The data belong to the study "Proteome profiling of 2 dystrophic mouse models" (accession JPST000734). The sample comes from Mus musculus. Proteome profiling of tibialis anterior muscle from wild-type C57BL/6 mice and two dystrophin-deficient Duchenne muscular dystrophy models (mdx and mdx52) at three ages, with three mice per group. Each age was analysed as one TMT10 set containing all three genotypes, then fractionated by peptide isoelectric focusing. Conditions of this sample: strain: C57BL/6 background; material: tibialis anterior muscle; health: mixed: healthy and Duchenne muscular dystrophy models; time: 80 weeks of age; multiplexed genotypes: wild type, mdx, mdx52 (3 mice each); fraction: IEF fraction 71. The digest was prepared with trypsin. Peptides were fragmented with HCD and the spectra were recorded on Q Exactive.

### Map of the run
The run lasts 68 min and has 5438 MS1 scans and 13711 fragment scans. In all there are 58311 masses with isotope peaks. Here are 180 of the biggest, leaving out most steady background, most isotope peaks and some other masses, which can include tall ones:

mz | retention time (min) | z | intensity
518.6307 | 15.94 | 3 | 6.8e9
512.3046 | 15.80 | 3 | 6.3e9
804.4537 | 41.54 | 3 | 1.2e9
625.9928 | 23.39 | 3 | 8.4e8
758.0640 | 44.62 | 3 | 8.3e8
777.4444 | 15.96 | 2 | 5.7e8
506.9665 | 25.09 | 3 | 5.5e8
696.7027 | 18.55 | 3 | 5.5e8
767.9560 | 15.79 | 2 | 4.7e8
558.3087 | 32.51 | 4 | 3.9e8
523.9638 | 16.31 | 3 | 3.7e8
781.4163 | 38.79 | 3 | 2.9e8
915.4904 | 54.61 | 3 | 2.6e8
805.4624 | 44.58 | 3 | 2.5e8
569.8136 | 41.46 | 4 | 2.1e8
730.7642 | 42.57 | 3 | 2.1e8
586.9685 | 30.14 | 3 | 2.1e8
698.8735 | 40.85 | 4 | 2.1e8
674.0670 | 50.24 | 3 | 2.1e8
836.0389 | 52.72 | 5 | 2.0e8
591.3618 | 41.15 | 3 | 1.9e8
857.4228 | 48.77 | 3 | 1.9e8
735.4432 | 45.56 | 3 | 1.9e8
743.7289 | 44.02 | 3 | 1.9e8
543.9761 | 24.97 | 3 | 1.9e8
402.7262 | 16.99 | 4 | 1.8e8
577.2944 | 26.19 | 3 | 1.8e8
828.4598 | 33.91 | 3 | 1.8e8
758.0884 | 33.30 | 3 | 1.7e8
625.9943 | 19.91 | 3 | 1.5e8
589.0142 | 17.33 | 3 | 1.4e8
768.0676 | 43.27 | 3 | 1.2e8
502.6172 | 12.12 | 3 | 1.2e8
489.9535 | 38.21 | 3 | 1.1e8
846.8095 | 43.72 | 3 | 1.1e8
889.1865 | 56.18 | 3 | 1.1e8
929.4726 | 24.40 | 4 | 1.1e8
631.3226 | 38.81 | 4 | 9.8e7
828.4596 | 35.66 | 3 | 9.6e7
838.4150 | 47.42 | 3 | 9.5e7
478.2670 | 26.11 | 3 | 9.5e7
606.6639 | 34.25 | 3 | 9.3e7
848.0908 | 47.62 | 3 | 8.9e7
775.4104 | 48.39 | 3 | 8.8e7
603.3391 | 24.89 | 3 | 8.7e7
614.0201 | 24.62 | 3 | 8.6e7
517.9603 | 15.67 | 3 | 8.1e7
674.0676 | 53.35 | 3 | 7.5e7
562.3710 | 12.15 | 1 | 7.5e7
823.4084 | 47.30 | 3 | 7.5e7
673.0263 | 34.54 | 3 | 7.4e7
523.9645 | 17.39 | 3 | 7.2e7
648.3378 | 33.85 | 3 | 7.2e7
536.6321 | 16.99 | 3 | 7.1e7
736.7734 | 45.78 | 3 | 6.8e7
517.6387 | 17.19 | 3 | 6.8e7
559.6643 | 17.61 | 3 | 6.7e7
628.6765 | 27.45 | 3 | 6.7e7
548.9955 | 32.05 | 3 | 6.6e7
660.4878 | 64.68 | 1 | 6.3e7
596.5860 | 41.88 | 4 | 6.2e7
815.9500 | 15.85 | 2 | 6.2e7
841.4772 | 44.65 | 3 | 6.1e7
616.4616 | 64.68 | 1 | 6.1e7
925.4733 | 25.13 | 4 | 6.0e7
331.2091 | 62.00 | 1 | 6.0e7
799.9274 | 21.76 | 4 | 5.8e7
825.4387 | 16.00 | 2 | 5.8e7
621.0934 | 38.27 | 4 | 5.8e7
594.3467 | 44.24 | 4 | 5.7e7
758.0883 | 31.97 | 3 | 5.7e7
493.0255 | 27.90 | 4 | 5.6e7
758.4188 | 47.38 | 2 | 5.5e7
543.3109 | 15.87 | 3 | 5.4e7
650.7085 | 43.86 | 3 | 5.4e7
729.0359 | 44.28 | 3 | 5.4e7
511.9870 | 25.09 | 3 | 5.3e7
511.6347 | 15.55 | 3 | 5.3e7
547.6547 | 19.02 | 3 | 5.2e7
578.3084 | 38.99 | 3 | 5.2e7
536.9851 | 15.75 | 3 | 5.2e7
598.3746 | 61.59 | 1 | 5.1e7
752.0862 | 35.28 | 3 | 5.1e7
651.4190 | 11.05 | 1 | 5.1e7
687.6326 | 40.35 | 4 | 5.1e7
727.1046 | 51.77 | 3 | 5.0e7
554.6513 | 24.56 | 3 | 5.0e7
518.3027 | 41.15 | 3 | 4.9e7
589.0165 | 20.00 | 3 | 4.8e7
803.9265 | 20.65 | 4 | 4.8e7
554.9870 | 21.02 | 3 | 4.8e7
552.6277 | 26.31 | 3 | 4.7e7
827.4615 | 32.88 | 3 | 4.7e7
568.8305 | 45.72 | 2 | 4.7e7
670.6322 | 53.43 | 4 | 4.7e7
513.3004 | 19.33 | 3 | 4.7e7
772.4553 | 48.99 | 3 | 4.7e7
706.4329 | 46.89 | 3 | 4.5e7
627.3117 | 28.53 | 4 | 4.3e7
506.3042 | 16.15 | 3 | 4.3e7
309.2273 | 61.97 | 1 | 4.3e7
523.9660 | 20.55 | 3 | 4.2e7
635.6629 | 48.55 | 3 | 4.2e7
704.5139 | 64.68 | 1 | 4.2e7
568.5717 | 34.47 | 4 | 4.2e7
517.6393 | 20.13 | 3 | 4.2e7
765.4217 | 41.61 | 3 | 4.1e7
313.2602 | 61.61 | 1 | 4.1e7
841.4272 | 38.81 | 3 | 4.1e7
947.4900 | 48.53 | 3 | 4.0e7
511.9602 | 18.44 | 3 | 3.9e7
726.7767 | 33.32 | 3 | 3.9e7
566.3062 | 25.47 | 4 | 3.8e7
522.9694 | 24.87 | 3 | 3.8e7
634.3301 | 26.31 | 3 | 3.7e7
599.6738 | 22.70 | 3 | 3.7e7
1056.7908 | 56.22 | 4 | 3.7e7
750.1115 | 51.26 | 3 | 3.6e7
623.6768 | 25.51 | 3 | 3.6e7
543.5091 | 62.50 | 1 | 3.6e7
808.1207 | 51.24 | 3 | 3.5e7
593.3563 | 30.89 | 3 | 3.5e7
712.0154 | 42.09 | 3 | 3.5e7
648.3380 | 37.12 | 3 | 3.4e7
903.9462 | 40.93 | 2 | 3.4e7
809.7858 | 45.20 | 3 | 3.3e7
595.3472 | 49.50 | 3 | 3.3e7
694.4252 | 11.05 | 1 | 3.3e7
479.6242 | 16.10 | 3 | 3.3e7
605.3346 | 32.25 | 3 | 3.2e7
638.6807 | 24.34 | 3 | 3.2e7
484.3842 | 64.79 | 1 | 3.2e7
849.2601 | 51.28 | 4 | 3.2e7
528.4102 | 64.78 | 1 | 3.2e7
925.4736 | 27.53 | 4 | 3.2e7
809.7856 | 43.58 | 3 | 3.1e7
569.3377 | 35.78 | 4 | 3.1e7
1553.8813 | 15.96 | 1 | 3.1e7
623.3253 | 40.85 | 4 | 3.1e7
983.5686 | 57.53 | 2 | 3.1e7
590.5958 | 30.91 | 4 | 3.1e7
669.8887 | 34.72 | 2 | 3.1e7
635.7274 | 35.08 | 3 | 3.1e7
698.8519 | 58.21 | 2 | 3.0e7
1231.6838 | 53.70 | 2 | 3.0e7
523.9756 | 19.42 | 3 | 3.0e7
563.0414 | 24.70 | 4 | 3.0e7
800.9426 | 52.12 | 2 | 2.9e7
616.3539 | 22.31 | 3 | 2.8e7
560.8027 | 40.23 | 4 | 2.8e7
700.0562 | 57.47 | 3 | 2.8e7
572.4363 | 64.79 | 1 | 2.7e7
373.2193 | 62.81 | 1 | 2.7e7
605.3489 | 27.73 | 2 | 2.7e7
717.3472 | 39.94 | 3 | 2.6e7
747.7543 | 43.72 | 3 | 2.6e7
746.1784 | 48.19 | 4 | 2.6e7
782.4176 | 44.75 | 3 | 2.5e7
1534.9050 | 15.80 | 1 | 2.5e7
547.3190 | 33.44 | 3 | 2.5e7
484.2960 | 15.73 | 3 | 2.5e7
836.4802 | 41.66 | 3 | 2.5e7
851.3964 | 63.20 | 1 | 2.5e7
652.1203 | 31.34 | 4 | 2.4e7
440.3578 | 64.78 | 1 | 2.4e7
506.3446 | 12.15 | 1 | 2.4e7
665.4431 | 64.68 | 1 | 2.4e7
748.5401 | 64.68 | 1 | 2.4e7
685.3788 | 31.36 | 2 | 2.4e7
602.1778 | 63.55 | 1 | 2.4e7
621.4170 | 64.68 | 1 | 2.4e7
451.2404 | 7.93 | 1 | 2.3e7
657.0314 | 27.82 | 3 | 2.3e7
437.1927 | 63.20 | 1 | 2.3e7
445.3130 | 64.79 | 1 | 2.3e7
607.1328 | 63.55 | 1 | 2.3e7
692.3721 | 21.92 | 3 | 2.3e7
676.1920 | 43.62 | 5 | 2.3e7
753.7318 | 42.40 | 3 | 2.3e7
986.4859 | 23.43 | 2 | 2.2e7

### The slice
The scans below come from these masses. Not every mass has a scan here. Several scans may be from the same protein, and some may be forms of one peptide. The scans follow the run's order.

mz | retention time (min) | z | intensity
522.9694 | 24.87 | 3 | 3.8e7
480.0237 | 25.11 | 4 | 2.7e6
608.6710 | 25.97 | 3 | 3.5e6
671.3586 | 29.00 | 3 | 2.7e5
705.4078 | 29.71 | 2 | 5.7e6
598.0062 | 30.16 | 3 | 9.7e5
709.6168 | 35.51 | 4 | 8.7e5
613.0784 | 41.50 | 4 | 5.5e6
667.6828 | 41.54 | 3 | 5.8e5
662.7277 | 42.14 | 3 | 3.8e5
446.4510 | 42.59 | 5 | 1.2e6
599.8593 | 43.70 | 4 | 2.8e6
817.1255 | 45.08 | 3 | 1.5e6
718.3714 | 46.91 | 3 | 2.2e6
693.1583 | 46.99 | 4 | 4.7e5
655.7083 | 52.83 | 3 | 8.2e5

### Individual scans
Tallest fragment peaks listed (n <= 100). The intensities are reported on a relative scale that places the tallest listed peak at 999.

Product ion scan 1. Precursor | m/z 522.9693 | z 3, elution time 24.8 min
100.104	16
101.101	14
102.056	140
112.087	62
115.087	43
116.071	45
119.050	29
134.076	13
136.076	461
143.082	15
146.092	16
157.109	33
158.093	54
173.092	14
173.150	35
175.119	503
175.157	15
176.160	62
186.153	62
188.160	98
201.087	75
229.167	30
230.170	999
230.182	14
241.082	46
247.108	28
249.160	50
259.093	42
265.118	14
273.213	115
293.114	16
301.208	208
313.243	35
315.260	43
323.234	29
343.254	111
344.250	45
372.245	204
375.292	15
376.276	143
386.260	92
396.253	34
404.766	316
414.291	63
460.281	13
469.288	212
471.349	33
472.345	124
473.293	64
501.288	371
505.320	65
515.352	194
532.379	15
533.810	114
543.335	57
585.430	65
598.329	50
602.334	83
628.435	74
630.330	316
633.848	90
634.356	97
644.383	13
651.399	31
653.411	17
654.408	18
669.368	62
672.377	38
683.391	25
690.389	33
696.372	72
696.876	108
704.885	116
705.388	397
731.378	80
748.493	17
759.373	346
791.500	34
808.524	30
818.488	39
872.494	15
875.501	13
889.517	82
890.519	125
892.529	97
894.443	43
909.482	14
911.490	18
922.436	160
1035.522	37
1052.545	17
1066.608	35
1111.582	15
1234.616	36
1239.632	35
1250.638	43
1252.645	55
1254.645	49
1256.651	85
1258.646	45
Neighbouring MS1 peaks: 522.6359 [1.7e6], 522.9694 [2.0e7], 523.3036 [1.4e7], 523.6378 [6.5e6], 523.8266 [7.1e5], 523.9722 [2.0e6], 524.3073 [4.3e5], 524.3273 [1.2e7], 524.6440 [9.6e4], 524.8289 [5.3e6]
Interpreted peaks: 175.12 is y1 +R | 532.38 is y2 +K[TMT6plex] | 323.23 is y3++ +I | 808.52 is y4 +Y | 404.77 is y4++ | 469.29 is y5++ +E | 1066.61 is y6 +E | 533.81 is y6++ | 598.33 is y7++ +Q[Deamidated] | 633.85 is y8++ +A | 301.21 is b1 +[TMT6plex]-A | 372.25 is b2 +A | 501.29 is b3 +Q[Deamidated] | 630.33 is b4 +E | 759.37 is b5 +E | 922.44 is b6 +Y | 1035.52 is b7 +I | 157.11 is y1-H2O | 158.09 is y1-NH3 | 515.35 is y2-NH3 | 628.44 is y3-NH3 | 791.50 is y4-NH3 | 396.25 is y4-NH3++ | 460.28 is y5-H2O++ | 273.21 is a1 | 344.25 is a2 | 473.29 is a3 | 602.33 is a4 | 731.38 is a5 | 894.44 is a6 | 173.09 is internal AQ[Deamidated]-CO | 201.09 is internal AQ[Deamidated] | 241.08 is internal Q[Deamidated]E-H2O | 259.09 is internal Q[Deamidated]E | 265.12 is internal EY-CO | 293.11 is internal EY | 471.35 is internal IK[TMT6plex] | 102.06 is imm E | 112.09 is imm R-NH3 | 136.08 is imm Y | 230.17 is whole tag
Peptide: [TMT6plex]-AAQ[Deamidated]EEYIK[TMT6plex]R, near certain, 99%

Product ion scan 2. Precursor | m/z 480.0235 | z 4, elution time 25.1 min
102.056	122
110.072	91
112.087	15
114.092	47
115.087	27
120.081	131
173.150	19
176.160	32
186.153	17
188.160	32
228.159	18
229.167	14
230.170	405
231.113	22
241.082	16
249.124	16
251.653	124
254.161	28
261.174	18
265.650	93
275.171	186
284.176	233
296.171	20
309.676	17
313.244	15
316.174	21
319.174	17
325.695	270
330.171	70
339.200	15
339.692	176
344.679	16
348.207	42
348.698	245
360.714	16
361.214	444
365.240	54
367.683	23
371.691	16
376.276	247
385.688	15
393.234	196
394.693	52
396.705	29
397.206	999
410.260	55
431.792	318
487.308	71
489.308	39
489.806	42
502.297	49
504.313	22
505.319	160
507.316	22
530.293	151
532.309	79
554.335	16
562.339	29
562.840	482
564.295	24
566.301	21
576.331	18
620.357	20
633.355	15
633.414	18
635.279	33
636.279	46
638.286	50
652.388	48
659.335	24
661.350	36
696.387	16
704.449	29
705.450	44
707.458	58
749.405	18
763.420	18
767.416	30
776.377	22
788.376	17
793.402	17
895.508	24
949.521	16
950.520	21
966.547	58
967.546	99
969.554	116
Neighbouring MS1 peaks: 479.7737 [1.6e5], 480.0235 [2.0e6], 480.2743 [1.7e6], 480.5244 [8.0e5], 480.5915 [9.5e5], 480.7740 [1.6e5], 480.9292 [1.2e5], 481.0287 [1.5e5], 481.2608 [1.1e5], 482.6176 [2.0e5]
Interpreted peaks: 376.28 is y1 +K[TMT6plex] | 505.32 is y2 +E | 431.79 is y3++ +K[TMT6plex] | 489.31 is y4++ +D | 562.84 is y5++ +F | 620.36 is y6++ +N[Deamidated] | 393.23 is b1 +[TMT6plex]-Y | 275.17 is b2++ +R | 339.69 is b3++ +E | 793.40 is b4 +N[Deamidated] | 397.21 is b4++ | 487.31 is y2-H2O | 532.31 is b2-NH3 | 661.35 is b3-NH3 | 776.38 is b4-NH3 | 365.24 is a1 | 749.41 is internal FDK[TMT6plex]E | 102.06 is imm E | 112.09 is imm R-NH3 | 120.08 is imm F | 230.17 is whole tag | 489.81 is y4++ iso1
Peptide: [TMT6plex]-YREN[Deamidated]FDK[TMT6plex]EK[TMT6plex], near certain, 99%

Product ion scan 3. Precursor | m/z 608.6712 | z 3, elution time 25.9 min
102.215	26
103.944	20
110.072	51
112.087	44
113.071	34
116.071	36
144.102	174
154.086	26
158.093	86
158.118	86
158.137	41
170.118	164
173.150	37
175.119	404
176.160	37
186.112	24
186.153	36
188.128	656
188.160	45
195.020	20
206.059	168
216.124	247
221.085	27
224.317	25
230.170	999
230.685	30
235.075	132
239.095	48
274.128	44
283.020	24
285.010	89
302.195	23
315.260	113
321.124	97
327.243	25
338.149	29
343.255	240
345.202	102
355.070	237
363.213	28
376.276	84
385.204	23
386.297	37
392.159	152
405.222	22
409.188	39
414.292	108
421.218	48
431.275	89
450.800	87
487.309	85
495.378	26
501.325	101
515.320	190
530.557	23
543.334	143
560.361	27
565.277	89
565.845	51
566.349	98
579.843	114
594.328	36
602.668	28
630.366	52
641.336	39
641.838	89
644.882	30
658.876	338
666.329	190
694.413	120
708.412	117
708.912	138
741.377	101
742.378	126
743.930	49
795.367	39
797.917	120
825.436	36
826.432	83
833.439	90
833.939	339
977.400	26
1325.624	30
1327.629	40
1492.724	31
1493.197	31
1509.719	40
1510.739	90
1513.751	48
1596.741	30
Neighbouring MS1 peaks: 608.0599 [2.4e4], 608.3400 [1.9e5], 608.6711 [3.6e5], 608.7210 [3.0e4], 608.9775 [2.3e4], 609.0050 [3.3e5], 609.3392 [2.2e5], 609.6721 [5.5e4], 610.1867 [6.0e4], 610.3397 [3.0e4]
Interpreted peaks: 175.12 is y1 +R | 338.15 is y2 +M[Dioxidation] | 409.19 is y3 +A | 565.28 is y5 +GV | 666.33 is y6 +T | 795.37 is y7 +E | 641.34 is y9++ +K[TMT6plex]E | 741.38 is y11++ +AE | 343.26 is b1 +[TMT6plex]-L | 414.29 is b2 +A | 543.33 is b3 +E | 450.80 is b4++ +K[TMT6plex] | 515.32 is b5++ +E | 579.84 is b6++ +E | 630.37 is b7++ +T | 658.88 is b8++ +G | 708.41 is b9++ +V | 743.93 is b10++ +A | 158.09 is y1-NH3 | 321.12 is y2-NH3 | 392.16 is y3-NH3 | 315.26 is a1 | 386.30 is a2 | 602.67 is prec-H2O+++ | 112.09 is imm R-NH3 | 230.17 is whole tag | 708.91 is b9++ iso1
Peptide: [TMT6plex]-LAEK[TMT6plex]EETGVAM[Dioxidation]R, very likely, 90%

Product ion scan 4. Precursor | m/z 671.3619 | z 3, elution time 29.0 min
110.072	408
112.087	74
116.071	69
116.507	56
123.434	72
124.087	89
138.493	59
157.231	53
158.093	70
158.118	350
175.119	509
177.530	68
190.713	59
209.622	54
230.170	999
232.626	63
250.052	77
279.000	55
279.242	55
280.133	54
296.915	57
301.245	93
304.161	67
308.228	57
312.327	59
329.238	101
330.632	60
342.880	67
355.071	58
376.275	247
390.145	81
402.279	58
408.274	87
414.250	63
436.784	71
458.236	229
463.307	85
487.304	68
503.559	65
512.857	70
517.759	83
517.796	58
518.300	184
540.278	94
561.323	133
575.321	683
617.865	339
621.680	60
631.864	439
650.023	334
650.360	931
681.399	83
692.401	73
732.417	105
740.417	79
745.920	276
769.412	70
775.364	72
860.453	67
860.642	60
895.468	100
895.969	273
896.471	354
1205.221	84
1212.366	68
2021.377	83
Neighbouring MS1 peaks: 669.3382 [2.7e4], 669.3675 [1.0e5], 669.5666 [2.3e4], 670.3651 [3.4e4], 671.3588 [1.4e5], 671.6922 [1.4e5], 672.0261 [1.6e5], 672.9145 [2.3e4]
Interpreted peaks: 175.12 is y1 +R | 304.16 is y2 +E | 329.24 is b1 +[TMT6plex]-V | 408.27 is b3++ +K[TMT6plex]E | 436.78 is b4++ +G | 518.30 is b5++ +M[Dioxidation] | 575.32 is b6++ +N | 631.86 is b7++ +I | 681.40 is b8++ +V | 745.92 is b9++ +E | 158.09 is y1-NH3 | 458.24 is y4-CH4SO | 301.25 is a1 | 650.02 is prec-CH4SO+++ | 112.09 is imm R-NH3 | 230.17 is whole tag
Peptide: [TMT6plex]-VK[TMT6plex]EGM[Dioxidation]NIVEAM[Oxidation]ER, very likely, 90%

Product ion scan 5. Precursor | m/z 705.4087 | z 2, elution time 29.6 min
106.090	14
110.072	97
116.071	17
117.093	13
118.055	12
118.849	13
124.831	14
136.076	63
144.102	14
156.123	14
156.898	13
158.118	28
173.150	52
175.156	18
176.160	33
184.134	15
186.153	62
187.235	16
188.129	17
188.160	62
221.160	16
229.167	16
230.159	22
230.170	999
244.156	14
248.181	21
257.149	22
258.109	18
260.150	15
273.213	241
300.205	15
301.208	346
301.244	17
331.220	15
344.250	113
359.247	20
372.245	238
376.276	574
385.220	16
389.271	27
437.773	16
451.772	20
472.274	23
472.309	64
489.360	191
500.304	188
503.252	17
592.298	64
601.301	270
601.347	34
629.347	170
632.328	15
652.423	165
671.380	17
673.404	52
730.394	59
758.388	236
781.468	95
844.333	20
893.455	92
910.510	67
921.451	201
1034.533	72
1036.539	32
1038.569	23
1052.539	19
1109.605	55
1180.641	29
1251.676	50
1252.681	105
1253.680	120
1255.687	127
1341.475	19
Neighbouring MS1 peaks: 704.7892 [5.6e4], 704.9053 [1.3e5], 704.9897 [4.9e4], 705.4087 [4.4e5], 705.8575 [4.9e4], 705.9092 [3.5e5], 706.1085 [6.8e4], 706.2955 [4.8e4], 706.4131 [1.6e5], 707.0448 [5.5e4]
Interpreted peaks: 376.28 is y1 +K[TMT6plex] | 489.36 is y2 +I | 652.42 is y3 +Y | 781.47 is y4 +E | 910.51 is y5 +E | 1038.57 is y6 +Q | 1109.61 is y7 +A | 301.21 is b1 +[TMT6plex]-A | 372.25 is b2 +A | 500.30 is b3 +Q | 629.35 is b4 +E | 758.39 is b5 +E | 921.45 is b6 +Y | 1034.53 is b7 +I | 359.25 is y1-NH3 | 273.21 is a1 | 344.25 is a2 | 472.31 is a3 | 601.35 is a4 | 730.39 is a5 | 893.46 is a6 | 258.11 is internal QE | 136.08 is imm Y | 230.17 is whole tag
Peptide: [TMT6plex]-AAQEEYIK[TMT6plex], near certain, 99%

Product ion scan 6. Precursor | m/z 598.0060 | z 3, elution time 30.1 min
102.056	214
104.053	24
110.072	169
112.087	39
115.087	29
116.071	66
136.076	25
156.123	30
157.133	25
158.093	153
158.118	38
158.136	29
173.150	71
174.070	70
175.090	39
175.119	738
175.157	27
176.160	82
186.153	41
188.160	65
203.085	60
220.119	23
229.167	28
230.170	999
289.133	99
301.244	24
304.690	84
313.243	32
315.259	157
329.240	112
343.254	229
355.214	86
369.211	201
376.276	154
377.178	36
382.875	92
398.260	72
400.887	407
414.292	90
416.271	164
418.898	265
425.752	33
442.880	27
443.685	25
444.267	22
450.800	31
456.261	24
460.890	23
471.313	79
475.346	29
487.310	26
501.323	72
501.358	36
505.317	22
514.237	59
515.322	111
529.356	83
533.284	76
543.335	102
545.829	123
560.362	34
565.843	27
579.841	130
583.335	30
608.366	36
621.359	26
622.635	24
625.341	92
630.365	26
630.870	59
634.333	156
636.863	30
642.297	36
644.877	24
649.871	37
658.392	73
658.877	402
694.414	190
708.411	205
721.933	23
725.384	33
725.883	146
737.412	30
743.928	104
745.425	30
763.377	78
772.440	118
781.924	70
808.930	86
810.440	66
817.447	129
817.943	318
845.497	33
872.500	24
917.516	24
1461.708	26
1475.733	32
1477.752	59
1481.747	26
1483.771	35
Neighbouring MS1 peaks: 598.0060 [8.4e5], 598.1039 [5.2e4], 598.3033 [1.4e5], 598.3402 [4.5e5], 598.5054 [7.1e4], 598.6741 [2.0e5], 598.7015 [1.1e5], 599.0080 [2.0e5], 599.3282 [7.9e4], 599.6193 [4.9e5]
Compared with scan 3, this peptide measures about 32.00 Da lighter. Shared peaks include scan 3's b4++, b5++, b6++, b7++, b8++, b9++, b10++ and y1. Moved by the same mass, divided by the ion's charge: that scan's y5 to 533.28, y6 to 634.33, y7 to 763.38, y9++ to 625.34, y11++ to 725.38.
Interpreted peaks: 175.12 is y1 +R | 533.28 is y5 | 634.33 is y6 +T | 763.38 is y7 +E | 625.34 is y9++ +K[TMT6plex]E | 725.38 is y11++ +AE | 343.25 is b1 +[TMT6plex]-L | 414.29 is b2 +A | 543.34 is b3 +E | 450.80 is b4++ +K[TMT6plex] | 515.32 is b5++ +E | 579.84 is b6++ +E | 630.37 is b7++ +T | 658.88 is b8++ +G | 708.41 is b9++ +V | 743.93 is b10++ +A | 158.09 is y1-NH3 | 289.13 is y2-NH3 | 621.36 is b7-H2O++ | 649.87 is b8-H2O++ | 315.26 is a1 | 102.06 is imm E | 104.05 is imm M | 112.09 is imm R-NH3 | 230.17 is whole tag
Peptide: [TMT6plex]-LAEK[TMT6plex]EETGVAMR, near certain, 99%

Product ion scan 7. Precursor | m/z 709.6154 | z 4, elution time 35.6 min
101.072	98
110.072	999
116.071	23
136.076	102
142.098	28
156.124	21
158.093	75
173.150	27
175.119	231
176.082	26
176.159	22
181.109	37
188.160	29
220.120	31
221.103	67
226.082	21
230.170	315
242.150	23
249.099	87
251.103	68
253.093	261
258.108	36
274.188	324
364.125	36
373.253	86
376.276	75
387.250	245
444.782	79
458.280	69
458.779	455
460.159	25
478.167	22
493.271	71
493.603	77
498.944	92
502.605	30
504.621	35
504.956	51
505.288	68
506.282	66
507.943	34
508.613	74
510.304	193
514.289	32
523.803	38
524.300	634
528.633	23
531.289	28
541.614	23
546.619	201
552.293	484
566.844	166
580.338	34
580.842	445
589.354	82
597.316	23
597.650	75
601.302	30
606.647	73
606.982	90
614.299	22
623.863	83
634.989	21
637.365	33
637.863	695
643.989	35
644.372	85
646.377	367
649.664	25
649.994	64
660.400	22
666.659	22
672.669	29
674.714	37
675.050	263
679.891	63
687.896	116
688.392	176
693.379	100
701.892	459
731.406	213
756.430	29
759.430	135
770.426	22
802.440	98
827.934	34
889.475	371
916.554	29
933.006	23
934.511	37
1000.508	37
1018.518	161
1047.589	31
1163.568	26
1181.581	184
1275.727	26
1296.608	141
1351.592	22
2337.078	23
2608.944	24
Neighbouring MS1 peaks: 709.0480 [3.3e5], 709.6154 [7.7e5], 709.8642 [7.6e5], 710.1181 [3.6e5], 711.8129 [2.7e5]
Interpreted peaks: 175.12 is y1 +R | 274.19 is y2 +V | 531.29 is y4 +QE | 644.37 is y5 +L | 731.41 is y6 +S | 802.44 is y7 +A | 889.48 is y8 +S | 1018.52 is y9 +E | 1181.58 is y10 +Y | 1296.61 is y11 +D | 387.25 is b3++ +[TMT6plex]-GK[TMT6plex]E | 916.55 is b4 +E[Methyl] | 458.78 is b4++ | 1047.59 is b5 +M | 524.30 is b5++ | 580.84 is b6++ +L | 637.86 is b7++ +N | 701.89 is b8++ +Q | 770.43 is b9++ +H | 827.93 is b10++ +D | 552.29 is b10+++ | 606.65 is b11+++ +Y | 649.66 is b12+++ +E | 158.09 is y1-NH3 | 1000.51 is y9-H2O | 1163.57 is y10-H2O | 693.38 is b8-NH3++ | 242.15 is internal LQ | 253.09 is internal HD | 258.11 is internal QE | 101.07 is imm Q | 110.07 is imm H | 136.08 is imm Y | 230.17 is whole tag | 606.98 is b11+++ iso1
Peptide: [TMT6plex]-GK[TMT6plex]EE[Methyl]MLNQHDYESASLQEVR, very likely, 85%

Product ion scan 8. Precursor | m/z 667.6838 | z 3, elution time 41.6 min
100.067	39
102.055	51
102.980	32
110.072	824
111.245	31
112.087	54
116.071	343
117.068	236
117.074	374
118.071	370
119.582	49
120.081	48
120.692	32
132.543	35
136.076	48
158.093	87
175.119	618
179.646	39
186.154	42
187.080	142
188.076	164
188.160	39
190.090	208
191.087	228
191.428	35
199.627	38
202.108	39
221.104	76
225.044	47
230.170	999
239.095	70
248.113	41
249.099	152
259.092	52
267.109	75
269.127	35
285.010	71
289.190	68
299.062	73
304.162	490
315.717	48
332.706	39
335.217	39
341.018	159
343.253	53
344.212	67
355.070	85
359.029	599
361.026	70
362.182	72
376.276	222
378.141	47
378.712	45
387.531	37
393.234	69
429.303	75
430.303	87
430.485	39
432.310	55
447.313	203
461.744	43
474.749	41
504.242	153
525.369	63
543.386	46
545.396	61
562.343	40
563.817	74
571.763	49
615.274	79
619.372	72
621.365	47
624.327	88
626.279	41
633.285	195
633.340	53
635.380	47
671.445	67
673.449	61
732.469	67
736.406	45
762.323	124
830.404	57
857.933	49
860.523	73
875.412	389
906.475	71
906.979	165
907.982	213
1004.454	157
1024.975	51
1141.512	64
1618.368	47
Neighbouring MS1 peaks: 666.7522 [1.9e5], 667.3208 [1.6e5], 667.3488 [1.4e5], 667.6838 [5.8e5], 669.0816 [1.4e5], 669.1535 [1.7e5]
Interpreted peaks: 175.12 is y1 +R | 304.16 is y2 +E | 504.24 is y4 +AE | 633.29 is y5 +E | 762.32 is y6 +E | 875.41 is y7 +L | 1004.45 is y8 +E | 1141.51 is y9 +H | 732.47 is b4 | 860.52 is b5 +Q | 563.82 is b7++ +HE | 158.09 is y1-NH3 | 615.27 is y5-H2O | 626.28 is y10-H2O++ | 102.06 is imm E | 110.07 is imm H | 112.09 is imm R-NH3 | 120.08 is imm F | 230.17 is whole tag
Peptide: FRK[TMT6plex]AQHELEEAEER, near certain, 99%

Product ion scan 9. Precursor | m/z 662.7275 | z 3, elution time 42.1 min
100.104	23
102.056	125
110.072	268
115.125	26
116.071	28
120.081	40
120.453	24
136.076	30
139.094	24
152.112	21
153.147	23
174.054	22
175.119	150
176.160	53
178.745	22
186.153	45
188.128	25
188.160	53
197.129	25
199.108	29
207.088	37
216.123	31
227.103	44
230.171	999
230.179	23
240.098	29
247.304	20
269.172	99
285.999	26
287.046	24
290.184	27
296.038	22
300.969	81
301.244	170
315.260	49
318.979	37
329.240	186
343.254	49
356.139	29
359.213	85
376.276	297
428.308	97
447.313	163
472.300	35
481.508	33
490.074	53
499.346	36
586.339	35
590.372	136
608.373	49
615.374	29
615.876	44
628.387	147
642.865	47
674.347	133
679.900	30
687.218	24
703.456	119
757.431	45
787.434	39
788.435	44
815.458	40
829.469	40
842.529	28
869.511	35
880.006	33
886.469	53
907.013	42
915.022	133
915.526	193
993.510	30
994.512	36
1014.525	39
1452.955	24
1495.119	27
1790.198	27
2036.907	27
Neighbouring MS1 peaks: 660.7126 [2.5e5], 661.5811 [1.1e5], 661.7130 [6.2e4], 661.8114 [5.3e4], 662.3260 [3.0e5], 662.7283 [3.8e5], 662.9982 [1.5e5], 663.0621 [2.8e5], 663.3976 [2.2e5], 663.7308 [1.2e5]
Interpreted peaks: 376.28 is y1 +K[TMT6plex] | 447.31 is y2 +A | 590.37 is y3 +E[Methyl] | 703.46 is y4 +L | 615.37 is y8++ | 679.90 is y9++ +E | 829.47 is y12++ +VAE | 329.24 is b1 +[TMT6plex]-V | 428.31 is b2 +V | 499.35 is b3 +A | 628.39 is b4 +E | 757.43 is b5 +E | 886.47 is b6 +E | 1014.53 is b7 +Q | 842.53 is y5-NH3 | 301.24 is a1 | 102.06 is imm E | 230.17 is whole tag | 615.88 is y8++ iso1
Peptide: [TMT6plex]-VVAEEEQLRLE[Methyl]AK[TMT6plex], very likely, 90%

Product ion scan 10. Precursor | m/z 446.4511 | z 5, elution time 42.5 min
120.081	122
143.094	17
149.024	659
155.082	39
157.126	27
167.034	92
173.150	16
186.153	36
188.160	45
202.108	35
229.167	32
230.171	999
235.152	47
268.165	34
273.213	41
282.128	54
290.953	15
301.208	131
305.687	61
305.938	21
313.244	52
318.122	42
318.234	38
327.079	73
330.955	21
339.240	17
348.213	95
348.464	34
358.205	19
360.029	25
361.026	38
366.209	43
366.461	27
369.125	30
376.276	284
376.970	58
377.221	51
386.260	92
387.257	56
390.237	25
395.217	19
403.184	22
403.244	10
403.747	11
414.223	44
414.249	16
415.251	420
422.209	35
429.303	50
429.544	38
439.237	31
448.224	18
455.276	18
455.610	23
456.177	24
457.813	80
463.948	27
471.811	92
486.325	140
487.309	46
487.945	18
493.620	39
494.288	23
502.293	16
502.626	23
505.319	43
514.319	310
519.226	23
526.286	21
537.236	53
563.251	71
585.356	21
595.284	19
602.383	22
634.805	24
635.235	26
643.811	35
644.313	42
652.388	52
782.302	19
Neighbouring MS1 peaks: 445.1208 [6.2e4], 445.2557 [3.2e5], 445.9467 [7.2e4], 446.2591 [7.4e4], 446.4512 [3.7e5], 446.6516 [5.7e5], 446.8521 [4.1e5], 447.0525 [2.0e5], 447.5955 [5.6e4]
Interpreted peaks: 376.28 is y1 +K[TMT6plex] | 505.32 is y2 +E | 652.39 is y3 +F | 403.18 is y4++ +D[Cation:Ca] | 595.28 is y8++ | 643.81 is y9++ +P | 301.21 is b1 +[TMT6plex]-A | 415.25 is b2 +N | 514.32 is b3 +V | 585.36 is b4 +A | 471.81 is b5++ +K[TMT6plex] | 487.31 is y2-H2O | 634.81 is y9-H2O++ | 273.21 is a1 | 387.26 is a2 | 486.33 is a3 | 268.17 is internal PGL | 635.24 is internal PGLVDD[Cation:Ca] | 120.08 is imm F | 230.17 is whole tag | 644.31 is y9++ iso1
Peptide: [TMT6plex]-ANVAK[TMT6plex]PGLVDDFEK[TMT6plex] + a calcium ion in place of two protons (+37.947 Da) (site open), very likely, 90%

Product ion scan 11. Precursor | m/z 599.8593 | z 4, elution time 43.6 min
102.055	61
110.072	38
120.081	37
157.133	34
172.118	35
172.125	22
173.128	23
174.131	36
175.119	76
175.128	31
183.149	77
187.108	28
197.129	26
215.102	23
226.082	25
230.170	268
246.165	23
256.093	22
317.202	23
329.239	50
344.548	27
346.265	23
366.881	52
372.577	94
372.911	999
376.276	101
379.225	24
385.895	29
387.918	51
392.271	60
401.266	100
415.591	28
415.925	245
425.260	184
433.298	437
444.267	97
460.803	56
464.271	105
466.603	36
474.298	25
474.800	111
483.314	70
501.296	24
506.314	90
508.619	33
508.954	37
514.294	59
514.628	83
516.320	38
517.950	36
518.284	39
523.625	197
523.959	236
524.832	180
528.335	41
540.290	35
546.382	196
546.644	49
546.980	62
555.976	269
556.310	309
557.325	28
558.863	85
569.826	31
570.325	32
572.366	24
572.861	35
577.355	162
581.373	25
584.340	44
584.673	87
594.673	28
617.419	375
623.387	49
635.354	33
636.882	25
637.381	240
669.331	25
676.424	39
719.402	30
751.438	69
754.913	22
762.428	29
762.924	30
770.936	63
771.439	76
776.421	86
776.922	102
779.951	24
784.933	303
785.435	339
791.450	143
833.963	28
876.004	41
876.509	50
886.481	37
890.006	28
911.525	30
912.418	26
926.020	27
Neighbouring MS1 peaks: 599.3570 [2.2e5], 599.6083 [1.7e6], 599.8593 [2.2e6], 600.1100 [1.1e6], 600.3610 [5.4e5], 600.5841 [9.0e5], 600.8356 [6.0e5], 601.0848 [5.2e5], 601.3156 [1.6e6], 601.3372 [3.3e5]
Interpreted peaks: 376.28 is y1 +K[TMT6plex] | 433.30 is y2 +G | 546.38 is y3 +L | 617.42 is y4 +A | 379.23 is b4++ | 886.48 is b5 +E | 385.90 is b7+++ +IR | 466.60 is b9+++ +LE | 784.93 is b11++ +GN | 523.63 is b11+++ | 555.98 is b12+++ +P | 890.01 is b13++ +I | 876.00 is y14-NH3++ | 569.83 is b7-NH3++ | 719.40 is b10-NH3++ | 776.42 is b11-NH3++ | 102.06 is imm E | 230.17 is whole tag | 523.96 is b11+++ iso1 | 556.31 is b12+++ iso1 | 570.33 is b7-NH3++ iso1 | 776.92 is b11-NH3++ iso1 | 785.44 is b11++ iso1 | 876.51 is y14-NH3++ iso1
Peptide: [TMT6plex]-ERIEEIRLEGNPIALGK[TMT6plex] via the M+1 peak, near certain, 99%

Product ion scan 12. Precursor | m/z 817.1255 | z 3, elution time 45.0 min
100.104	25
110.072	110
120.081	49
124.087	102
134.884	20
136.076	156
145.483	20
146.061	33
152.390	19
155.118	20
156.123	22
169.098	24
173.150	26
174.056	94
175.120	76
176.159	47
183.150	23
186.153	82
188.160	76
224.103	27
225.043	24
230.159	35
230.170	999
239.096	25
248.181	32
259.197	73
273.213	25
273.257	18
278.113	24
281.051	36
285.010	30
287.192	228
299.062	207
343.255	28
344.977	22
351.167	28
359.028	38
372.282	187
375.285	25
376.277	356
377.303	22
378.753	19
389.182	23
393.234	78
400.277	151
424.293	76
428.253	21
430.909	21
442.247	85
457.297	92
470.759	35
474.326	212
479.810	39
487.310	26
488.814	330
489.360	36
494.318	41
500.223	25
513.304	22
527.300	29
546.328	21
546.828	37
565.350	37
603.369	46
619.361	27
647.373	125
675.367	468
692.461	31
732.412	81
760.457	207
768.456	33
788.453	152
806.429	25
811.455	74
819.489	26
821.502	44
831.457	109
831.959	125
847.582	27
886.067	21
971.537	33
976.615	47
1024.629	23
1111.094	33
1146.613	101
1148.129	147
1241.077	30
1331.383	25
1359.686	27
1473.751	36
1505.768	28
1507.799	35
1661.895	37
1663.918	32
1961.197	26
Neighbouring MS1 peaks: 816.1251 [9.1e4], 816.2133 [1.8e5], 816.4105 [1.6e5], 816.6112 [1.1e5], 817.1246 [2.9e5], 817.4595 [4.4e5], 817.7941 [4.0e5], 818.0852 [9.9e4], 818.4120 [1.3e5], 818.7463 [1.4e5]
Interpreted peaks: 376.28 is y1 +K[TMT6plex] | 847.58 is y3 +K[TMT6plex]N | 424.29 is y3++ | 976.62 is y4 +E | 488.81 is y4++ | 546.33 is y5++ +D | 831.46 is y11++ | 287.19 is b1 +[TMT6plex]-G | 400.28 is b2 +I | 457.30 is b3 +G | 675.37 is b4 +W[Dioxidation] | 788.45 is b5 +I | 1473.75 is b12 | 479.81 is y4-H2O++ | 259.20 is a1 | 372.28 is a2 | 647.37 is a4 | 760.46 is a5 | 811.46 is prec-NH3+++ | 389.18 is internal IGW[Dioxidation] | 230.17 is whole tag | 831.96 is y11++ iso1
Peptide: [TMT6plex]-GIGW[Dioxidation]IPSGSLEDEK[TMT6plex]NK[TMT6plex], very likely, 90%

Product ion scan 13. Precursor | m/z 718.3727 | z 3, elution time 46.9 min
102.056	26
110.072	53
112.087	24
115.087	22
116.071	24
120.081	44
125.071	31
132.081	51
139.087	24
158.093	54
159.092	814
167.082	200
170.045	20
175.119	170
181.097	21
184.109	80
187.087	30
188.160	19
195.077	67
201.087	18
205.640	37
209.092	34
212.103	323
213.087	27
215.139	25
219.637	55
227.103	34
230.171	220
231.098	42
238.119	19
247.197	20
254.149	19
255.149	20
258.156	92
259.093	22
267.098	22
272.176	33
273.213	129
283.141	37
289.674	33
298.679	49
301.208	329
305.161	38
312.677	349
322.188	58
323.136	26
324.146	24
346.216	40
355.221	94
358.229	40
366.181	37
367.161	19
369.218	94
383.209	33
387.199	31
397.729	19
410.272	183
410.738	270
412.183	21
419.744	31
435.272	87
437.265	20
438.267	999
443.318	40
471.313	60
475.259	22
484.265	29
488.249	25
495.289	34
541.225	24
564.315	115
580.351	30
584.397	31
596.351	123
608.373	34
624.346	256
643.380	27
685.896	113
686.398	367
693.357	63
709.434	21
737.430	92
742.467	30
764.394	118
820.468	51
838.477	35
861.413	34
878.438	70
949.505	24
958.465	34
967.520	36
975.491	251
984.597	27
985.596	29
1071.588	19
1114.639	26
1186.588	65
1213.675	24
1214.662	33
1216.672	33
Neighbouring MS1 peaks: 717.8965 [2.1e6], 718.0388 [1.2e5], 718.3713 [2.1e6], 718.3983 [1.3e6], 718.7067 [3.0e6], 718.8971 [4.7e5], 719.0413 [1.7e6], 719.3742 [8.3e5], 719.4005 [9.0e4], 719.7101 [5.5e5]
Interpreted peaks: 175.12 is y1 +R | 322.19 is y2 +F | 435.27 is y3 +L | 564.32 is y4 +E | 693.36 is y5 +E | 764.39 is y6 +A | 878.44 is y7 +N | 975.49 is y8 +P | 488.25 is y8++ | 1186.59 is y10 +PN | 301.21 is b1 +[TMT6plex]-A | 438.27 is b2 +H | 219.64 is b2++ | 624.35 is b3 +W | 312.68 is b3++ | 737.43 is b4 +L | 369.22 is b4++ | 838.48 is b5 +T | 419.74 is b5++ | 967.52 is b6 +E | 484.27 is b6++ | 158.09 is y1-NH3 | 305.16 is y2-NH3 | 861.41 is y7-NH3 | 958.47 is y8-NH3 | 820.47 is b5-H2O | 410.74 is b5-H2O++ | 949.51 is b6-H2O | 475.26 is b6-H2O++ | 273.21 is a1 | 410.27 is a2 | 596.35 is a3 | 709.43 is a4 | 184.11 is internal PN-CO | 201.09 is internal AE | 209.09 is internal EP-H2O | 212.10 is internal PN | 213.09 is internal TE-H2O | 215.14 is internal LT | 227.10 is internal EP | 231.10 is internal TE | 259.09 is internal EE | 283.14 is internal PNA | 324.15 is internal HW | 412.18 is internal PNAE | 541.23 is internal PNAEE | 102.06 is imm E | 110.07 is imm H | 112.09 is imm R-NH3 | 120.08 is imm F | 159.09 is imm W | 230.17 is whole tag
Peptide: [TMT6plex]-AHWLTEPNPNAEELFR, near certain, 99%

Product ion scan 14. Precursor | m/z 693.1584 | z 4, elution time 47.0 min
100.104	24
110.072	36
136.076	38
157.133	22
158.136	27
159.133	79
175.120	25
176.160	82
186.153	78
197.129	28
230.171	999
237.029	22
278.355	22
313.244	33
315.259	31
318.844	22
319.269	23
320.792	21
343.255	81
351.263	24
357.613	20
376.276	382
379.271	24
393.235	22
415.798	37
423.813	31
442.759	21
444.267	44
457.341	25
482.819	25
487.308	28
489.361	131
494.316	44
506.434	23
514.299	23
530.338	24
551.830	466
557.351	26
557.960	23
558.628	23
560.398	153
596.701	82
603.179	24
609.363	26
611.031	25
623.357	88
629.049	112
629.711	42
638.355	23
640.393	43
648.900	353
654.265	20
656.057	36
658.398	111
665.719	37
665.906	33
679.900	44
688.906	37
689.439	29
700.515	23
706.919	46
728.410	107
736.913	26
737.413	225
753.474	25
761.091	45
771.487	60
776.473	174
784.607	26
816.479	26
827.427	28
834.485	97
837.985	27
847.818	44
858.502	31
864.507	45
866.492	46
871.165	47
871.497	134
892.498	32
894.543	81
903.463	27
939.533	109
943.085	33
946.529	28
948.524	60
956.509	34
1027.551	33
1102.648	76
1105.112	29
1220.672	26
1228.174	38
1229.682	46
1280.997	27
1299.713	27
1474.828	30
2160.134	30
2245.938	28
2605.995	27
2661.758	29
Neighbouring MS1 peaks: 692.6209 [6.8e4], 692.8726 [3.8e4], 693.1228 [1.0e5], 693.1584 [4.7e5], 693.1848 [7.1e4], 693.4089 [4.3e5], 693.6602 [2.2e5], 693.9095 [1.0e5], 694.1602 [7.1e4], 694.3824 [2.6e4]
Interpreted peaks: 376.28 is y1 +K[TMT6plex] | 489.36 is y2 +L | 560.40 is y3 +A | 689.44 is y4 +E | 776.47 is y5 +S | 939.53 is y6 +Y | 648.90 is y7++ +K[TMT6plex] | 834.49 is y10++ +E[Methyl]LD | 343.26 is b1 +[TMT6plex]-L | 700.52 is b2 +K[TMT6plex] | 379.27 is b3++ +G | 494.32 is b5++ +TE | 1102.65 is b6 +D | 551.83 is b6++ | 623.36 is b7++ +E[Methyl] | 679.90 is b8++ +L | 737.41 is b9++ +D | 611.03 is b10+++ +K[TMT6plex] | 761.09 is b14+++ | 640.39 is y7-NH3++ | 728.41 is b9-H2O++ | 315.26 is a1 | 688.91 is prec-NH3++++ | 136.08 is imm Y | 230.17 is whole tag
Peptide: [TMT6plex]-LK[TMT6plex]GTEDE[Methyl]LDK[TMT6plex]YSEALK[TMT6plex], very likely, 90%

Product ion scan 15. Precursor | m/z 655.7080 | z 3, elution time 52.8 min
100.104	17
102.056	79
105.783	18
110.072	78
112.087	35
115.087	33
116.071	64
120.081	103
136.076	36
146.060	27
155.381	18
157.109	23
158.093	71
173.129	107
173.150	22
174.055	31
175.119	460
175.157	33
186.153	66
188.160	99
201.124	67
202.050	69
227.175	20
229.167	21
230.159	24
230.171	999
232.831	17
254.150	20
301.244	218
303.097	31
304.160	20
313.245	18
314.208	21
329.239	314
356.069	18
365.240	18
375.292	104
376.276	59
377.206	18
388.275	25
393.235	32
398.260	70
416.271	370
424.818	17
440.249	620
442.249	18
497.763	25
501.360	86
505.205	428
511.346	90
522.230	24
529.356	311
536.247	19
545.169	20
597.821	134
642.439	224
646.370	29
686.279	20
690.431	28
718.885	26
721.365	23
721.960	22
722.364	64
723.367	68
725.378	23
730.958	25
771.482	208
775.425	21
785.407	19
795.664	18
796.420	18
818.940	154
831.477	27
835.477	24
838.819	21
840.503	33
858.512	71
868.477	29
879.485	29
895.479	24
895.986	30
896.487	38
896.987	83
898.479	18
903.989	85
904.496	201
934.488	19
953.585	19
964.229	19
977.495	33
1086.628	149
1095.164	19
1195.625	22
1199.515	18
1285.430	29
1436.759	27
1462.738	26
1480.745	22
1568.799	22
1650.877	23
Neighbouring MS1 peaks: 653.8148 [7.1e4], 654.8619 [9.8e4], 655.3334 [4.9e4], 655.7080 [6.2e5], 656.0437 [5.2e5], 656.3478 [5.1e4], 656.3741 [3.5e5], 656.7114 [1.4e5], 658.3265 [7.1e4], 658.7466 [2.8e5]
Interpreted peaks: 175.12 is y1 +R | 304.16 is y2 +E | 522.23 is y3 +W[Dioxidation] | 879.49 is y4 +K[TMT6plex] | 440.25 is y4++ | 497.76 is y5++ +D | 597.82 is y7++ +SL | 1436.76 is y9 +LE | 718.89 is y9++ | 775.43 is y10++ +I | 818.94 is y11++ +S | 329.24 is b1 +[TMT6plex]-V | 416.27 is b2 +S | 529.36 is b3 +I | 642.44 is b4 +L | 771.48 is b5 +E | 858.51 is b6 +S | 1086.63 is b8 +LD | 831.48 is b10++ +K[TMT6plex]W[Dioxidation] | 157.11 is y1-H2O | 158.09 is y1-NH3 | 505.21 is y3-NH3 | 977.50 is y5-NH3 | 398.26 is b2-H2O | 511.35 is b3-H2O | 840.50 is b6-H2O | 953.59 is b7-H2O | 301.24 is a1 | 388.28 is a2 | 501.36 is a3 | 173.13 is internal SI-CO | 201.12 is internal SI | 227.18 is internal IL | 314.21 is internal SIL | 102.06 is imm E | 112.09 is imm R-NH3 | 230.17 is whole tag
Peptide: [TMT6plex]-VSILESLDK[TMT6plex]W[Dioxidation]ER, very likely, 90%

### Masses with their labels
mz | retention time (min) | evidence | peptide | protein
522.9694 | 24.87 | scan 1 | [TMT6plex]-AAQ[Deamidated]EEYIK[TMT6plex]R | Aldoa
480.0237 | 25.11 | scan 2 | [TMT6plex]-YREN[Deamidated]FDK[TMT6plex]EK[TMT6plex] | Neb
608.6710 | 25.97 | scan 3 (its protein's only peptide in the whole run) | [TMT6plex]-LAEK[TMT6plex]EETGVAM[Dioxidation]R | Tgm2 (rests on one peptide)
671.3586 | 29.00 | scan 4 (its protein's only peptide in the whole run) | [TMT6plex]-VK[TMT6plex]EGM[Dioxidation]NIVEAM[Oxidation]ER | Ppia (rests on one peptide)
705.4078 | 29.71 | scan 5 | [TMT6plex]-AAQEEYIK[TMT6plex] | Aldoa
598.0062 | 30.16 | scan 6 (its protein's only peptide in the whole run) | [TMT6plex]-LAEK[TMT6plex]EETGVAMR | Tgm2 (rests on one peptide)
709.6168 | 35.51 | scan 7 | [TMT6plex]-GK[TMT6plex]EE[Methyl]MLNQHDYESASLQEVR | Actn3
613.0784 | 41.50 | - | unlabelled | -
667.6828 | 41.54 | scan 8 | FRK[TMT6plex]AQHELEEAEER | Myh3
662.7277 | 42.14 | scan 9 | [TMT6plex]-VVAEEEQLRLE[Methyl]AK[TMT6plex] | Ryr1
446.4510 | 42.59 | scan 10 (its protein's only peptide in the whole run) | [TMT6plex]-ANVAK[TMT6plex]PGLVDDFEK[TMT6plex] and a calcium ion in place of two protons (+37.947 Da), position not fixed by the fragments | Atp5pd (rests on one peptide)
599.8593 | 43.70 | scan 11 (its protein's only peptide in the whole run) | [TMT6plex]-ERIEEIRLEGNPIALGK[TMT6plex] via the M+1 peak | Ogn (rests on one peptide)
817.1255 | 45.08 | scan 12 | [TMT6plex]-GIGW[Dioxidation]IPSGSLEDEK[TMT6plex]NK[TMT6plex] | Neb
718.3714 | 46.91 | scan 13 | [TMT6plex]-AHWLTEPNPNAEELFR | Ryr1
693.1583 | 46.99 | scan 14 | [TMT6plex]-LK[TMT6plex]GTEDE[Methyl]LDK[TMT6plex]YSEALK[TMT6plex] | Tpm1 (or a close relative)
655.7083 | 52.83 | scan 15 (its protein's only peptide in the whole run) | [TMT6plex]-VSILESLDK[TMT6plex]W[Dioxidation]ER | Prkar1a (rests on one peptide)

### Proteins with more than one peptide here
- Scans 1 and 5: 2 peptides of Fructose-bisphosphate aldolase A (Aldoa, P05064). These scans cover residues 323-331 of its 364 residues.
- Scans 2 and 12: 2 peptides of Nebulin (Neb, A0A571BF58). These scans cover residues 2659-2674 and 6554-6562 of its 7523 residues.
- Scans 9 and 13: 2 peptides of Ryanodine receptor 1 (Ryr1, E9PZQ0). These scans cover residues 3373-3385 and 3422-3437 of its 5035 residues.